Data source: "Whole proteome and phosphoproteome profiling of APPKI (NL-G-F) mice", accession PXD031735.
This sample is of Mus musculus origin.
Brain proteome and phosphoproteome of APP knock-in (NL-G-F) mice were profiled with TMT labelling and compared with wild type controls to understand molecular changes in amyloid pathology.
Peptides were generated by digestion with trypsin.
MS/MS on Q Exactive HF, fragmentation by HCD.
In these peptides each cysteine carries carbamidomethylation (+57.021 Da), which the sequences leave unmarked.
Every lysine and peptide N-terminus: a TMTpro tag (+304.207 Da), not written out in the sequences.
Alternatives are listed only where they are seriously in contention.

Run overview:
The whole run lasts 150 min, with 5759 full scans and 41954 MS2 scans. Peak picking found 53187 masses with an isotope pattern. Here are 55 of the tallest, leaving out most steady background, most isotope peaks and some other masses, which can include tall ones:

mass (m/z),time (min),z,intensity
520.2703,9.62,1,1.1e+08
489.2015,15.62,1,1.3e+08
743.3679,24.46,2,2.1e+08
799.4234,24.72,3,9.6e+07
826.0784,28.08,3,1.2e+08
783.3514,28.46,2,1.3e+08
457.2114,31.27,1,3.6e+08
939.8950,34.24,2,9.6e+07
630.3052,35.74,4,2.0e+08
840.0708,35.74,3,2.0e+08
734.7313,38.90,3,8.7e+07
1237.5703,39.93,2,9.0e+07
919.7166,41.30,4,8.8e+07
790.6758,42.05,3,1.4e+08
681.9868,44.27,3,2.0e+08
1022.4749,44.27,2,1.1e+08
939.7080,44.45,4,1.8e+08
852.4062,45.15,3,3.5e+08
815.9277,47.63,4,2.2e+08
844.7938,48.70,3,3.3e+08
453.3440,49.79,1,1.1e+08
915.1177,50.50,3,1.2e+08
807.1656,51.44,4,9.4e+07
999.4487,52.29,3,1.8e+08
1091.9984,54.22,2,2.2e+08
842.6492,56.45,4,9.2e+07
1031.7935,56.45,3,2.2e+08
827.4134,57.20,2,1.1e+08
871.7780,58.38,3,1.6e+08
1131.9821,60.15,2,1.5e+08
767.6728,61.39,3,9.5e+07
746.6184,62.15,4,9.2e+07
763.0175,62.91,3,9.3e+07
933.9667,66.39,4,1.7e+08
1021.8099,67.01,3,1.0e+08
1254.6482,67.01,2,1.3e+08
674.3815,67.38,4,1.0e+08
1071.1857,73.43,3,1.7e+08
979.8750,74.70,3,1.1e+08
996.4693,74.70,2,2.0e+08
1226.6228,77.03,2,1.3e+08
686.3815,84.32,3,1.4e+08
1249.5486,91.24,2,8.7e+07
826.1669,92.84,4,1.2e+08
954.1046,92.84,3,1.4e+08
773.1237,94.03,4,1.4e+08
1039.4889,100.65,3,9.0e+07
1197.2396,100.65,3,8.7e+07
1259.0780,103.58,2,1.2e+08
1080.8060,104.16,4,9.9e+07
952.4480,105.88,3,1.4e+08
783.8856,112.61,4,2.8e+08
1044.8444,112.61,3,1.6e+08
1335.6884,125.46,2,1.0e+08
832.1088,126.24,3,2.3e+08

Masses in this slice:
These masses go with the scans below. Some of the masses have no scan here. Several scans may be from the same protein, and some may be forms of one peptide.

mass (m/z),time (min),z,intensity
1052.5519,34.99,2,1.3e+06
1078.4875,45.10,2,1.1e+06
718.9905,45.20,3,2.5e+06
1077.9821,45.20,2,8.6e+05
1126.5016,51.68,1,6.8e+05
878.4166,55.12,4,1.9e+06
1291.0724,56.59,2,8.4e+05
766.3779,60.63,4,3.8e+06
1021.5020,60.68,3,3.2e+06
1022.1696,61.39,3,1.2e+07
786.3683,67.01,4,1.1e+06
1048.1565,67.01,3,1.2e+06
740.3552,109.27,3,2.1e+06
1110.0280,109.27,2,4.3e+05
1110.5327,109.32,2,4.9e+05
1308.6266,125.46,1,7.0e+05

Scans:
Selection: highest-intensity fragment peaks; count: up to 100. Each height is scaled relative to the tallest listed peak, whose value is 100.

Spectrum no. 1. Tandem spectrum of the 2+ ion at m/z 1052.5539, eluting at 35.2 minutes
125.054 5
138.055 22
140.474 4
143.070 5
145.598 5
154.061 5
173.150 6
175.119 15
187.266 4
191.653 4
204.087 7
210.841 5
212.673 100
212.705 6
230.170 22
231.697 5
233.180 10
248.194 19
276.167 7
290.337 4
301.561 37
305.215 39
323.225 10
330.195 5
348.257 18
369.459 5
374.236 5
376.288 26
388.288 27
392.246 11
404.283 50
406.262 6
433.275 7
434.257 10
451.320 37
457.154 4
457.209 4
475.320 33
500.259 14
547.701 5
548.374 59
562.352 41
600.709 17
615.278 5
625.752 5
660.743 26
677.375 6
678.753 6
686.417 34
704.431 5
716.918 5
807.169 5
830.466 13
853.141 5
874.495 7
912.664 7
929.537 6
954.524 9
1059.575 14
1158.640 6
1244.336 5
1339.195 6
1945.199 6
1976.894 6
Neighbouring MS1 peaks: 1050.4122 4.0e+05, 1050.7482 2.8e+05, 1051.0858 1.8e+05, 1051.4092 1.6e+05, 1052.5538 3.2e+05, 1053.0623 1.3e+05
Peptide call: VASPSQGQVGSSS[Phospho]PK
Certainty: 75%
Not ruled out: VASPSQGQVGSS[Phospho]SPK, 15%; VASPSQGQVGS[Phospho]SSPK, 10%
The peaks do not settle the modification site.
Source protein: Plakophilin-4 (Pkp4, Q68FH0)
Identified fragments under the best match:
| m/z | ion |
|---|---|
| 548.374 | y2 |
| 404.283 | b1 |
| 562.352 | b3 |
| 305.215 | whole tag |
| 451.320 | y1 |
| 475.320 | b2 |
| 376.288 | a1 |
| 1059.575 | b8 |
| 874.495 | b6 |
| 1158.640 | b9 |
| 704.431 | y4-H3PO4 |

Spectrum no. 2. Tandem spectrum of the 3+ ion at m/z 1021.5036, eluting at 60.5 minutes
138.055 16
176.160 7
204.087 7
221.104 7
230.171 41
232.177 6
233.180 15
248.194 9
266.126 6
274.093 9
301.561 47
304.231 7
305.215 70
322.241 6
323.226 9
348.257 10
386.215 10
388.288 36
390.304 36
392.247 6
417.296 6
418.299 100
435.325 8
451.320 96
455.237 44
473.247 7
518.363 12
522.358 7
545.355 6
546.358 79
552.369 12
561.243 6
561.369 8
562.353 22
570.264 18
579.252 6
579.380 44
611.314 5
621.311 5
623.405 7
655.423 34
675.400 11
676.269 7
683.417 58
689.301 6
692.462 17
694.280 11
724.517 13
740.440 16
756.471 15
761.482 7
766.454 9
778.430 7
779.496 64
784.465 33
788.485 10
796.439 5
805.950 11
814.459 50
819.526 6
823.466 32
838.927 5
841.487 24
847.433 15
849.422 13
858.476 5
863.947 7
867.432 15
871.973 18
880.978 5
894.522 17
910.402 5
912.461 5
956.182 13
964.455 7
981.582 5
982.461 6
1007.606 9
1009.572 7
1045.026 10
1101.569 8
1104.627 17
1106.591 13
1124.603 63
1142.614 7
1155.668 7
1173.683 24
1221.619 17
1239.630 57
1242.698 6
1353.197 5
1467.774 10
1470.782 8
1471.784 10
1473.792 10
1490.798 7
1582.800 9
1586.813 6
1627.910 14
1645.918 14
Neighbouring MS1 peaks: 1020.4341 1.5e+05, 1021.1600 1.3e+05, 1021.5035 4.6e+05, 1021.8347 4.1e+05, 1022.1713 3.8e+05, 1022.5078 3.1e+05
Peptide call: LQHTGPADDGATRS[Phospho]PS[Phospho]IDSIQK
Certainty: 95%
Source protein: Plakophilin-4 (Pkp4, Q68FH0)
Identified fragments:
| m/z | ion |
|---|---|
| 418.299 | b1 |
| 451.320 | y1 |
| 546.358 | b2 |
| 305.215 | whole tag |
| 779.496 | y4 |
| 1124.603 | b8 |
| 683.417 | b3 |
| 1239.630 | b9 |
| 579.380 | y2 |
| 390.304 | a1 |
| 655.423 | a3 |
| 784.465 | b4 |
| 841.487 | b5 |
| 1173.683 | y8-H3PO4 |
| 562.353 | y2-NH3 |
| 1221.619 | b9-H2O |
| 692.462 | y3 |
| 894.522 | y5 |
| 847.433 | b14-H3PO4²⁺ |
| 756.471 | a4 |
| 1106.591 | b8-H2O |
| 518.363 | a2 |
| 386.215 | GATR internal |
| 1007.606 | y6 |
| 766.454 | b4-H2O |
| 561.369 | y2-H2O |
| 761.482 | y4-H2O |
| 1009.572 | b7 |
| 266.126 | QH internal |
| 611.314 | b9-H2O²⁺ |
| 981.582 | a7 |

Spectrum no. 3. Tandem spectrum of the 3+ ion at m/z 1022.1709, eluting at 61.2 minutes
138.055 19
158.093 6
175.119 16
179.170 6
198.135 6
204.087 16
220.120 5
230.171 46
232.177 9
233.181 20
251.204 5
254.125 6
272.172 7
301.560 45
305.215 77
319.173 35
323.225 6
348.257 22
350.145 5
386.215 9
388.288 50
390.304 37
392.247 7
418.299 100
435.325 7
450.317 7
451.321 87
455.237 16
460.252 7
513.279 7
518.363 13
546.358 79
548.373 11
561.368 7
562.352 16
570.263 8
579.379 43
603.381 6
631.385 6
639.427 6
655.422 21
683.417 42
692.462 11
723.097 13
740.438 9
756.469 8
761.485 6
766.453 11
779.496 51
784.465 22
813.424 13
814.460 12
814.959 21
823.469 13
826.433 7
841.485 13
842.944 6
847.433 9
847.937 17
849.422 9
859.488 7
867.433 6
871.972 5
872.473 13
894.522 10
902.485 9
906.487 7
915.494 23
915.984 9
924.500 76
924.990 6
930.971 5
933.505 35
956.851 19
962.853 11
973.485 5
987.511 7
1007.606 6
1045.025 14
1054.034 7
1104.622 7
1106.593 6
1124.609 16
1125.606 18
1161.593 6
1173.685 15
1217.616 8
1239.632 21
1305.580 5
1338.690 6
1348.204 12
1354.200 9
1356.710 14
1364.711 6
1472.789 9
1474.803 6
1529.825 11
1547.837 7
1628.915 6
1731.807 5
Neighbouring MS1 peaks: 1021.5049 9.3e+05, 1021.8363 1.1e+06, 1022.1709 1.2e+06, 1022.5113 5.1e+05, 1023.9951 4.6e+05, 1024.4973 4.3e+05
Peptide call: LQHTGPADDGATRS[Phospho]PS[Phospho]IDSIQK via the M+2 peak
Certainty: 90%
Not ruled out: LQHTGPADDGAT[Phospho]RSPS[Phospho]IDSIQK via the M+2 peak, 10%
The peaks do not settle the modification site.
Source protein: Plakophilin-4 (Pkp4, Q68FH0)
Identified fragments under the best match:
| m/z | ion |
|---|---|
| 418.299 | b1 |
| 451.321 | y1 |
| 546.358 | b2 |
| 305.215 | whole tag |
| 779.496 | y4 |
| 579.379 | y2 |
| 683.417 | b3 |
| 390.304 | a1 |
| 784.465 | b4 |
| 1239.632 | b9 |
| 655.422 | a3 |
| 1125.606 | b8 13C |
| 847.937 | b14-H3PO4²⁺ 13C |
| 562.352 | y2-NH3 |
| 1124.609 | b8 |
| 1173.685 | y8-H3PO4 |
| 841.485 | b5 |
| 823.469 | b5-H2O |
| 518.363 | a2 |
| 692.462 | y3 |
| 766.453 | b4-H2O |
| 894.522 | y5 |
| 847.433 | b14-H3PO4²⁺ |
| 386.215 | GATR internal |
| 756.469 | a4 |
| 561.368 | y2-H2O |
| 1106.593 | b8-H2O |
| 761.485 | y4-H2O |
| 1007.606 | y6 |

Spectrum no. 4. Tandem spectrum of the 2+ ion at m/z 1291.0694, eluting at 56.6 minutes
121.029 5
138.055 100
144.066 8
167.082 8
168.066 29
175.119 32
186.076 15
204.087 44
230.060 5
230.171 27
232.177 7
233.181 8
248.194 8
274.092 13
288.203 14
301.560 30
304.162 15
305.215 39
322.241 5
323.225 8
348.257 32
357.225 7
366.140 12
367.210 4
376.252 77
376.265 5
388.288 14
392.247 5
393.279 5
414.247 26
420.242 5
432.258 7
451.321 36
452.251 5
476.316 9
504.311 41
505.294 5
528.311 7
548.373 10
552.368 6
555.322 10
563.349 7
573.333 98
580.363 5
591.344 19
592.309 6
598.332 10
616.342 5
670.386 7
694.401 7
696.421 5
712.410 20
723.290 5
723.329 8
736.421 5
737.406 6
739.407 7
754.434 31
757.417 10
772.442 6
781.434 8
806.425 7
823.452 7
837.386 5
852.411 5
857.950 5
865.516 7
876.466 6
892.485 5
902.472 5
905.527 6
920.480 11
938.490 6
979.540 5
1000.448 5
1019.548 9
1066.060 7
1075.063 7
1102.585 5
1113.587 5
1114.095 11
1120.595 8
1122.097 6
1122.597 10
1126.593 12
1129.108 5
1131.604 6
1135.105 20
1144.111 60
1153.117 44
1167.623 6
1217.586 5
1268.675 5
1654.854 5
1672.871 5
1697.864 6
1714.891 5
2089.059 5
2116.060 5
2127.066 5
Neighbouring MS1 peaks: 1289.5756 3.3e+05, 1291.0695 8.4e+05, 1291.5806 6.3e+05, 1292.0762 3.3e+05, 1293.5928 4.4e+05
Peptide call: AQS[Phospho]PSYVTSTGVS[Phospho]PSRGS[Phospho]LR
Certainty: 25%
Not ruled out: AQSPS[Phospho]YVTSTGVS[Phospho]PSRGS[Phospho]LR, 20%; AQSPSYVT[Phospho]STGVS[Phospho]PSRGS[Phospho]LR, 5%; something unlisted, 50%
The peaks do not settle the modification site.
Source protein: Plakophilin-4 (Pkp4, Q68FH0), if the peptide is right
Identified fragments under the best match:
| m/z | ion |
|---|---|
| 573.333 | b3-H3PO4 |
| 376.252 | b1 |
| 504.311 | b2 |
| 305.215 | whole tag |
| 175.119 | y1 |
| 348.257 | a1 |
| 754.434 | y7-H3PO4 |
| 414.247 | y4-H3PO4 |
| 288.203 | y2 |
| 920.480 | b6-H3PO4 |
| 757.417 | b5-H3PO4 |
| 476.316 | a2 |
| 1019.548 | b7-H3PO4 |
| 1120.595 | b8-H3PO4 |
| 670.386 | b4-H3PO4 |
| 357.225 | y3-H3PO4 |
| 852.411 | y7 |
| 837.386 | b5-H2O |
| 1000.448 | b6-H2O |

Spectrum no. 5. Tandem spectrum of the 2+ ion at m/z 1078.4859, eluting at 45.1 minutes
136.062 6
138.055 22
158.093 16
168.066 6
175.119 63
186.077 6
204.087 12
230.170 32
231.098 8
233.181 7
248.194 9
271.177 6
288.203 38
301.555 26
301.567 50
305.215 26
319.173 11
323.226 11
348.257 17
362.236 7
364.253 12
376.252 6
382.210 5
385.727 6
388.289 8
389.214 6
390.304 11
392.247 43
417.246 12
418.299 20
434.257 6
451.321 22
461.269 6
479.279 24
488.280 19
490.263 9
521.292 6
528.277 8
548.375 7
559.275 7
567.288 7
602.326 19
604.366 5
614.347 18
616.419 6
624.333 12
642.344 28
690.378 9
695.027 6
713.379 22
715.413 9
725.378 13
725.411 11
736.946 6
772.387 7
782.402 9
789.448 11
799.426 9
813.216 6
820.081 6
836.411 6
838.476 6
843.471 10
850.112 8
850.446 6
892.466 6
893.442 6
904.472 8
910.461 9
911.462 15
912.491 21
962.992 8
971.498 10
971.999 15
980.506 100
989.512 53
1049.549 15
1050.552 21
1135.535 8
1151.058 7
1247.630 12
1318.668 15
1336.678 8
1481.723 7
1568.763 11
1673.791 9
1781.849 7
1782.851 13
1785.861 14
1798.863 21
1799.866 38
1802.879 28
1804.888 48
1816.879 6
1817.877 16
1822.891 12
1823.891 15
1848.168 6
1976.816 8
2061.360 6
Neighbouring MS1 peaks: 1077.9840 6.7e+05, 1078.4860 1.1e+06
Peptide call: SSYAS[Phospho]QHS[Phospho]QLGQELR via the M+1 peak
Certainty: 99%
Source protein: Plakophilin-4 (Pkp4, Q68FH0)
Identified fragments:
| m/z | ion |
|---|---|
| 175.119 | y1 |
| 392.247 | b1 |
| 288.203 | y2 |
| 642.344 | b3 |
| 305.215 | whole tag |
| 479.279 | b2 |
| 713.379 | b4 |
| 912.491 | y8-H3PO4 |
| 1050.552 | y9-H3PO4 13C |
| 602.326 | y5 |
| 614.347 | a3 |
| 158.093 | y1-NH3 |
| 911.462 | b6-H3PO4 13C |
| 1049.549 | y9-H3PO4 |
| 417.246 | y3 |
| 364.253 | a1 |
| 624.333 | b3-H2O |
| 843.471 | y7 |
| 910.461 | b6-H3PO4 |
| 715.413 | y6 |
| 782.402 | b5-H3PO4 |
| 528.277 | y4-NH3 |
| 271.177 | y2-NH3 |
| 461.269 | b2-H2O |

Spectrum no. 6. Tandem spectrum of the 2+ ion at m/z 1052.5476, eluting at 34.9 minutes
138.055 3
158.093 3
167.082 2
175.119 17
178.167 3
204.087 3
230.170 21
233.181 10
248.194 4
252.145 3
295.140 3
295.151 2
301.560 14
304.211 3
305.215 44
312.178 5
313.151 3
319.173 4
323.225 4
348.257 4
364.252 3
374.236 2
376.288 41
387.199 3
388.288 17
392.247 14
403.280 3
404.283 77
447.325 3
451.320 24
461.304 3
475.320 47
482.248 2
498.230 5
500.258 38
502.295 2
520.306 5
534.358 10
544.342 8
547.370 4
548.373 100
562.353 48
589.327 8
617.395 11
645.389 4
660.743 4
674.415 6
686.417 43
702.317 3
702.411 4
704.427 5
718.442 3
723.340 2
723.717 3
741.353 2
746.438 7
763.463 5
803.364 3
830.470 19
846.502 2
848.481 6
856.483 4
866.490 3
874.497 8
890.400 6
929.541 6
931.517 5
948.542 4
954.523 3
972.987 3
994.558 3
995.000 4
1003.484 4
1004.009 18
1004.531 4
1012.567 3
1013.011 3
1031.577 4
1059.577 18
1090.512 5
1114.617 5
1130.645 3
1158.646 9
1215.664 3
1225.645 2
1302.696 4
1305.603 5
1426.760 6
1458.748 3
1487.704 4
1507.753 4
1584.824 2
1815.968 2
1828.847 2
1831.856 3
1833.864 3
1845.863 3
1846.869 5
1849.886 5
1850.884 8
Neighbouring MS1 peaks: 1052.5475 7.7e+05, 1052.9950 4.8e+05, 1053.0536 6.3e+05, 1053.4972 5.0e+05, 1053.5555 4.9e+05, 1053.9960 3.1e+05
Peptide call: VASPSQGQVGSSS[Phospho]PK
Certainty: 90%
Not ruled out: VASPSQGQVGSS[Phospho]SPK, 5%
The peaks do not settle the modification site.
Source protein: Plakophilin-4 (Pkp4, Q68FH0)
Identified fragments under the best match:
| m/z | ion |
|---|---|
| 548.373 | y2 |
| 404.283 | b1 |
| 562.353 | b3 |
| 475.320 | b2 |
| 305.215 | whole tag |
| 376.288 | a1 |
| 451.320 | y1 |
| 1059.577 | b8 |
| 617.395 | y3-H3PO4 |
| 534.358 | a3 |
| 1158.646 | b9 |
| 544.342 | b3-H2O |
| 874.497 | b6 |
| 746.438 | b5 |
| 848.481 | y6-H3PO4 |
| 704.427 | y4-H3PO4 |
| 931.517 | b7 |
| 498.230 | PSQGQ internal |
| 1031.577 | a8 |
| 1302.696 | b11 |
| 856.483 | b6-H2O |
| 1458.748 | b13-H3PO4 |
| 1130.645 | a9 |
| 313.151 | PSQ internal |
| 718.442 | a5 |
| 295.140 | PSQ-H2O internal |
| 447.325 | a2 |
| 1215.664 | b10 |
| 846.502 | a6 |

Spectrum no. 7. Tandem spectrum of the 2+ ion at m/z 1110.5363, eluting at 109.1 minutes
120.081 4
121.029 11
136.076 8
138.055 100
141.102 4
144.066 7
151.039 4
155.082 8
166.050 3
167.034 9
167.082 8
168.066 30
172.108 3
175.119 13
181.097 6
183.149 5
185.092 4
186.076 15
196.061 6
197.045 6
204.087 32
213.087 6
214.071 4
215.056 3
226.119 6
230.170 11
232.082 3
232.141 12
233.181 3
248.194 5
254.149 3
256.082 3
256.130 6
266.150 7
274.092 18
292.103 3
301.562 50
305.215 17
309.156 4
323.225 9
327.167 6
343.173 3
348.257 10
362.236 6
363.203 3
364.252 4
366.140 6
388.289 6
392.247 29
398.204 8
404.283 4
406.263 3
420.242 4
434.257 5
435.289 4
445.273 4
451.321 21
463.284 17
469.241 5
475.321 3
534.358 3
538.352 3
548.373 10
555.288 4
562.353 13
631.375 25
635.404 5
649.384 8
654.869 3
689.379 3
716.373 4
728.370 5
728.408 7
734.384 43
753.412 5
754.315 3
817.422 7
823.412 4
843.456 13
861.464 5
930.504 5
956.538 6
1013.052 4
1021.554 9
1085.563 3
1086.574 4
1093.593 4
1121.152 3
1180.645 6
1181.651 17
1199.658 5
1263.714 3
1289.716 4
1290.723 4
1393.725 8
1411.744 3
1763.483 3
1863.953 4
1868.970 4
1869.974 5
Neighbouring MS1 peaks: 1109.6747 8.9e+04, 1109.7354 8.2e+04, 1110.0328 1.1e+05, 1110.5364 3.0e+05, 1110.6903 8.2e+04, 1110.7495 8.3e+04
Peptide call: SAVS[Phospho]PDLHIT[Phospho]PIYEGR via the M+1 peak
Certainty: 70%
Not ruled out: something unlisted, 30%
Source protein: Plakophilin-4 (Pkp4, Q68FH0), if the peptide is right
Identified fragments:
| m/z | ion |
|---|---|
| 734.384 | y6 |
| 392.247 | b1 |
| 631.375 | b4-H3PO4 |
| 463.284 | b2 |
| 305.215 | whole tag |
| 1181.651 | y10-H3PO4 13C |
| 843.456 | b6-H3PO4 |
| 562.353 | b3 |
| 175.119 | y1 |
| 232.141 | y2 |
| 136.076 | imm(Y) |
| 817.422 | y7-H3PO4 |
| 1180.645 | y10-H3PO4 |
| 956.538 | b7-H3PO4 |
| 930.504 | y8-H3PO4 |
| 716.373 | y6-H2O |
| 435.289 | a2 |
| 364.252 | a1 |
| 445.273 | b2-H2O |
| 1093.593 | b8-H3PO4 |
| 343.173 | y3-H2O |
| 534.358 | a3 |

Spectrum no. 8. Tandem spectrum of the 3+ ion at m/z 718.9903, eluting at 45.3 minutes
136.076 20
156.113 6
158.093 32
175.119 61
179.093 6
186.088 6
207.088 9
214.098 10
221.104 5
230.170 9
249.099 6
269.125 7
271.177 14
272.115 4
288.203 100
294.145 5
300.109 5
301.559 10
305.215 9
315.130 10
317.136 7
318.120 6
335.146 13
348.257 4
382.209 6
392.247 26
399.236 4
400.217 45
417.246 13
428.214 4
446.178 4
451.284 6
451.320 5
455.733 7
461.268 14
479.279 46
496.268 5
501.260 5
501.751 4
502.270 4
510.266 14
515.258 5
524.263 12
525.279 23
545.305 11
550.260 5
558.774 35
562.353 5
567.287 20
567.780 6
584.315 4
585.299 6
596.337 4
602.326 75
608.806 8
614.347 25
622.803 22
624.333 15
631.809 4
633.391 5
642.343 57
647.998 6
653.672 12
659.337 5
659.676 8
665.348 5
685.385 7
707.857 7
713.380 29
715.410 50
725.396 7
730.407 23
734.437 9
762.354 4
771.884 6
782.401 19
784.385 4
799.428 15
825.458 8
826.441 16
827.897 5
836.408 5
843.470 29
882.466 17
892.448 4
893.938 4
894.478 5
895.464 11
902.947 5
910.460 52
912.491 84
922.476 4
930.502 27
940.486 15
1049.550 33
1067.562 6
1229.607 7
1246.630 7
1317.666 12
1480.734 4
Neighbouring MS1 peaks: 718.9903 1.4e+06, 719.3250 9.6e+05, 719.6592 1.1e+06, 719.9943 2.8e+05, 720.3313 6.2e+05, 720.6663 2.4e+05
Peptide call: SSYAS[Phospho]QHS[Phospho]QLGQELR
Certainty: 99%
Source protein: Plakophilin-4 (Pkp4, Q68FH0)
Identified fragments:
| m/z | ion |
|---|---|
| 288.203 | y2 |
| 912.491 | y8-H3PO4 |
| 602.326 | y5 |
| 175.119 | y1 |
| 642.343 | b3 |
| 910.460 | b6-H3PO4 |
| 715.410 | y6 |
| 479.279 | b2 |
| 400.217 | y3-NH3 |
| 1049.550 | y9-H3PO4 |
| 158.093 | y1-NH3 |
| 843.470 | y7 |
| 713.380 | b4 |
| 392.247 | b1 |
| 614.347 | a3 |
| 525.279 | y9-H3PO4²⁺ |
| 136.076 | imm(Y) |
| 782.401 | b5-H3PO4 |
| 826.441 | y7-NH3 |
| 624.333 | b3-H2O |
| 461.268 | b2-H2O |
| 271.177 | y2-NH3 |
| 417.246 | y3 |
| 524.263 | b7-H3PO4²⁺ |
| 545.305 | y4 |
| 315.130 | GQE internal |
| 305.215 | whole tag |
| 825.458 | y7-H2O |
| 685.385 | a4 |
| 585.299 | y5-NH3 |
| 451.284 | a2 |
| 186.088 | GQ internal |
| 428.214 | LGQE internal |
| 584.315 | y5-H2O |
| 399.236 | y3-H2O |

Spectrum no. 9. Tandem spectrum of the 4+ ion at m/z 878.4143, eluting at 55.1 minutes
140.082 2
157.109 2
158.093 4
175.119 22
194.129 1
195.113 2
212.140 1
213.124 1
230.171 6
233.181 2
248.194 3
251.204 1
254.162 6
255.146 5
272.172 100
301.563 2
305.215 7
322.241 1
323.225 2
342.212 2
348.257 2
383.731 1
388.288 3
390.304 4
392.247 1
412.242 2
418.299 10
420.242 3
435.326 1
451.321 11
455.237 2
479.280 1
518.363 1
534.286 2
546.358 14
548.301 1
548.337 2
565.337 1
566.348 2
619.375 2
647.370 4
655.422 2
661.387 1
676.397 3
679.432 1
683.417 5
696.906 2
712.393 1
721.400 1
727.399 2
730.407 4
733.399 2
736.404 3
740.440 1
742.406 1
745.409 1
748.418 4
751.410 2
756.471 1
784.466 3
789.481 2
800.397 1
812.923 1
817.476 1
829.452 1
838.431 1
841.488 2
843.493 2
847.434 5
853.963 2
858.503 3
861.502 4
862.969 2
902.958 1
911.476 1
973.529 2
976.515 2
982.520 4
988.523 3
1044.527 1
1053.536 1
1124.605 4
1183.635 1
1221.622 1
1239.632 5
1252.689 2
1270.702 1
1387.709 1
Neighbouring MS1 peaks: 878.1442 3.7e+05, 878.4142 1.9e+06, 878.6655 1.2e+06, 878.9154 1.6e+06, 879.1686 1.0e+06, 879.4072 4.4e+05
Against scan 2, this peptide measures about 448.14 Da heavier. Shared peaks include scan 2's b1, b2, b3, b4, b5, b8 and b9.
Peptide call: LQHTGPADDGATRS[Phospho]PS[Phospho]IDS[Phospho]IQKDPR
Certainty: 90%
Source protein: Plakophilin-4 (Pkp4, Q68FH0)
Identified fragments:
| m/z | ion |
|---|---|
| 272.172 | y2 |
| 175.119 | y1 |
| 546.358 | b2 |
| 418.299 | b1 |
| 305.215 | whole tag |
| 254.162 | y2-H2O |
| 683.417 | b3 |
| 255.146 | y2-NH3 |
| 847.434 | b14-H3PO4²⁺ |
| 1239.632 | b9 |
| 1124.605 | b8 |
| 158.093 | y1-NH3 |
| 390.304 | a1 |
| 784.466 | b4 |
| 676.397 | QKD internal |
| 655.422 | a3 |
| 789.481 | IQKD internal |
| 548.337 | KD internal |
| 157.109 | y1-H2O |
| 841.488 | b5 |
| 412.242 | b5-H2O²⁺ |
| 342.212 | b3²⁺ |
| 518.363 | a2 |
| 1221.622 | b9-H2O |
| 565.337 | y7-H3PO4²⁺ |
| 812.923 | b13²⁺ |
| 383.731 | b4-H2O²⁺ |
| 756.471 | a4 |

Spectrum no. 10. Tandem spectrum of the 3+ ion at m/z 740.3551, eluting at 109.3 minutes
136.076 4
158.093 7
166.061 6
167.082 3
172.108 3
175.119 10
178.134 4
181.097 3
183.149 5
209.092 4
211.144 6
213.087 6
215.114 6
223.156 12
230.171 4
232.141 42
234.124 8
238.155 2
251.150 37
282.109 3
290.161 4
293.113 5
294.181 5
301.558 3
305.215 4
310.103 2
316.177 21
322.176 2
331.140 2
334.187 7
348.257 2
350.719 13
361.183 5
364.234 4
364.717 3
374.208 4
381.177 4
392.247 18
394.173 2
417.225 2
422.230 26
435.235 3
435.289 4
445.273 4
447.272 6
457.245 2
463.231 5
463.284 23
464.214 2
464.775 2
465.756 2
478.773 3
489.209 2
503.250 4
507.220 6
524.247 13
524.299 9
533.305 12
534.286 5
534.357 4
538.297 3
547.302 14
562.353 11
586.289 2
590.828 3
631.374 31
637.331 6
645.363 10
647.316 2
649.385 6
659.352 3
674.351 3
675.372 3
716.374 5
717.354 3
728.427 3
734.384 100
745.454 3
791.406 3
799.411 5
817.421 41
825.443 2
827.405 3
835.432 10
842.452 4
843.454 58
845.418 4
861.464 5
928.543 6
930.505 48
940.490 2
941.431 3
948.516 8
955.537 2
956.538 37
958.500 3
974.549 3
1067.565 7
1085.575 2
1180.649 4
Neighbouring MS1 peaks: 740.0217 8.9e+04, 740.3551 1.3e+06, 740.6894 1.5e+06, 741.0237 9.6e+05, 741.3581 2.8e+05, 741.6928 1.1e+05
Peptide call: SAVS[Phospho]PDLHIT[Phospho]PIYEGR
Certainty: 99%
Source protein: Plakophilin-4 (Pkp4, Q68FH0)
Identified fragments:
| m/z | ion |
|---|---|
| 734.384 | y6 |
| 843.454 | b6-H3PO4 |
| 930.505 | y8-H3PO4 |
| 232.141 | y2 |
| 817.421 | y7-H3PO4 |
| 956.538 | b7-H3PO4 |
| 251.150 | LH internal |
| 631.374 | b4-H3PO4 |
| 463.284 | b2 |
| 392.247 | b1 |
| 547.302 | b8-H3PO4²⁺ |
| 524.247 | y4 |
| 223.156 | LH-CO internal |
| 562.353 | b3 |
| 175.119 | y1 |
| 158.093 | y1-NH3 |
| 1067.565 | y9-H3PO4 |
| 637.331 | y5 |
| 211.144 | PI internal |
| 507.220 | y4-NH3 |
| 215.114 | y2-NH3 |
| 213.087 | PD internal |
| 534.286 | y9-H3PO4²⁺ |
| 183.149 | PI-CO internal |
| 361.183 | y3 |
| 463.231 | PDLH internal |
| 293.113 | YE internal |
| 716.374 | y6-H2O |
| 445.273 | b2-H2O |
| 435.289 | a2 |
| 503.250 | PIYE internal |
| 1180.649 | y10-H3PO4 |
| 305.215 | whole tag |
| 136.076 | imm(Y) |
| 534.357 | a3 |
| 374.208 | PIY internal |
| 364.234 | LHI internal |
| 717.354 | y6-NH3 |
| 181.097 | y3²⁺ |
| 941.431 | b6 |
| 728.427 | b5-H3PO4 |
| 590.828 | y10-H3PO4²⁺ |
| 465.756 | y8-H3PO4²⁺ |

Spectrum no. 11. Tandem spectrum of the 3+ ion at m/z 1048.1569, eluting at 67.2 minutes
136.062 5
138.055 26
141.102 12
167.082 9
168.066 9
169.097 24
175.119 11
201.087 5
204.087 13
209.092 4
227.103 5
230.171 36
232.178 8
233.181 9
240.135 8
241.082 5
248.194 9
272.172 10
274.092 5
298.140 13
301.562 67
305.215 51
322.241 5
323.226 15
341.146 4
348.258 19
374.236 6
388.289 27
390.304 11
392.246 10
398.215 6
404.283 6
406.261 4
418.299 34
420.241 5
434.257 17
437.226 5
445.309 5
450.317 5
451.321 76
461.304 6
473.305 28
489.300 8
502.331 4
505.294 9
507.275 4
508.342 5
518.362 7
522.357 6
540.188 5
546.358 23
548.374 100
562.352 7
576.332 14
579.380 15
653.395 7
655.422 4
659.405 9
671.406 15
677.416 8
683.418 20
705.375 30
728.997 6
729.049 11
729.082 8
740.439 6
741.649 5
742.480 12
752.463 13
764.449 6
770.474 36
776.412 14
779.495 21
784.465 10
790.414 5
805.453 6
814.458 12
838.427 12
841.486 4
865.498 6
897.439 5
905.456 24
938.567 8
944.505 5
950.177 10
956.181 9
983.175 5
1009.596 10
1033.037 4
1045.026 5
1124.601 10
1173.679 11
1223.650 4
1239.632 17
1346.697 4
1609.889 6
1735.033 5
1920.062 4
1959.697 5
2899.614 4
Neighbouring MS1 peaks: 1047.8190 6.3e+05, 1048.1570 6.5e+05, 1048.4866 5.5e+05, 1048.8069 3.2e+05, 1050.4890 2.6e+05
Relative to scan 2, the neutral mass is about 79.96 Da heavier. Shared peaks include that scan's b3, b4, b5, b8, b9, y1, y2 and y4.
Peptide call: LQHTGPADDGAT[Phospho]RS[Phospho]PS[Phospho]IDSIQK
Certainty: 95%
Source protein: Plakophilin-4 (Pkp4, Q68FH0)
Identified fragments:
| m/z | ion |
|---|---|
| 451.321 | y1 |
| 305.215 | whole tag |
| 418.299 | b1 |
| 546.358 | b2 |
| 779.495 | y4 |
| 683.418 | b3 |
| 1239.632 | b9 |
| 579.380 | y2 |
| 390.304 | a1 |
| 1173.679 | y8-H3PO4 |
| 1124.601 | b8 |
| 784.465 | b4 |
| 505.294 | b7²⁺ |
| 518.362 | a2 |
| 562.352 | y2-NH3 |
| 841.486 | b5 |
| 341.146 | GPAD internal |
| 655.422 | a3 |

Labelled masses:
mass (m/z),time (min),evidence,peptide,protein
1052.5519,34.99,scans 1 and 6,VASPSQGQVGSSS[Phospho]PK (site uncertain),Pkp4
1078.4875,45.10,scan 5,SSYAS[Phospho]QHS[Phospho]QLGQELR via the M+1 peak,Pkp4
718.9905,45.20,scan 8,SSYAS[Phospho]QHS[Phospho]QLGQELR,Pkp4
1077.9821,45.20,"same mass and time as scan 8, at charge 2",SSYAS[Phospho]QHS[Phospho]QLGQELR,Pkp4
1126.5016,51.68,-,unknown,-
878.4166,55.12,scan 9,LQHTGPADDGATRS[Phospho]PS[Phospho]IDS[Phospho]IQKDPR,Pkp4
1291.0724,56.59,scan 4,AQS[Phospho]PSYVTSTGVS[Phospho]PSRGS[Phospho]LR (only a guess),"Pkp4, if the peptide is right"
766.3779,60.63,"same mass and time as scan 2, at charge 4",LQHTGPADDGATRS[Phospho]PS[Phospho]IDSIQK,Pkp4
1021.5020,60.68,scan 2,LQHTGPADDGATRS[Phospho]PS[Phospho]IDSIQK,Pkp4
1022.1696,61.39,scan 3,LQHTGPADDGATRS[Phospho]PS[Phospho]IDSIQK via the M+2 peak (site uncertain),Pkp4
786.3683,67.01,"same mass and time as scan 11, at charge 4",LQHTGPADDGAT[Phospho]RS[Phospho]PS[Phospho]IDSIQK,Pkp4
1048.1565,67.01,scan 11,LQHTGPADDGAT[Phospho]RS[Phospho]PS[Phospho]IDSIQK,Pkp4
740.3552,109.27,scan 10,SAVS[Phospho]PDLHIT[Phospho]PIYEGR,Pkp4
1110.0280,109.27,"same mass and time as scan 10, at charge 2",SAVS[Phospho]PDLHIT[Phospho]PIYEGR,Pkp4
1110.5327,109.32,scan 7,SAVS[Phospho]PDLHIT[Phospho]PIYEGR via the M+1 peak (uncertain),"Pkp4, if the peptide is right"
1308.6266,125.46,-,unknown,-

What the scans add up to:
- Scans 1, 2, 3, 5, 6, 8, 9, 10 and 11: 5 peptides of Plakophilin-4 (Pkp4, Q68FH0). These scans cover residues 324-338, 387-417 and 496-520 of its 1190 residues. Scans 4 and 7 may belong here too.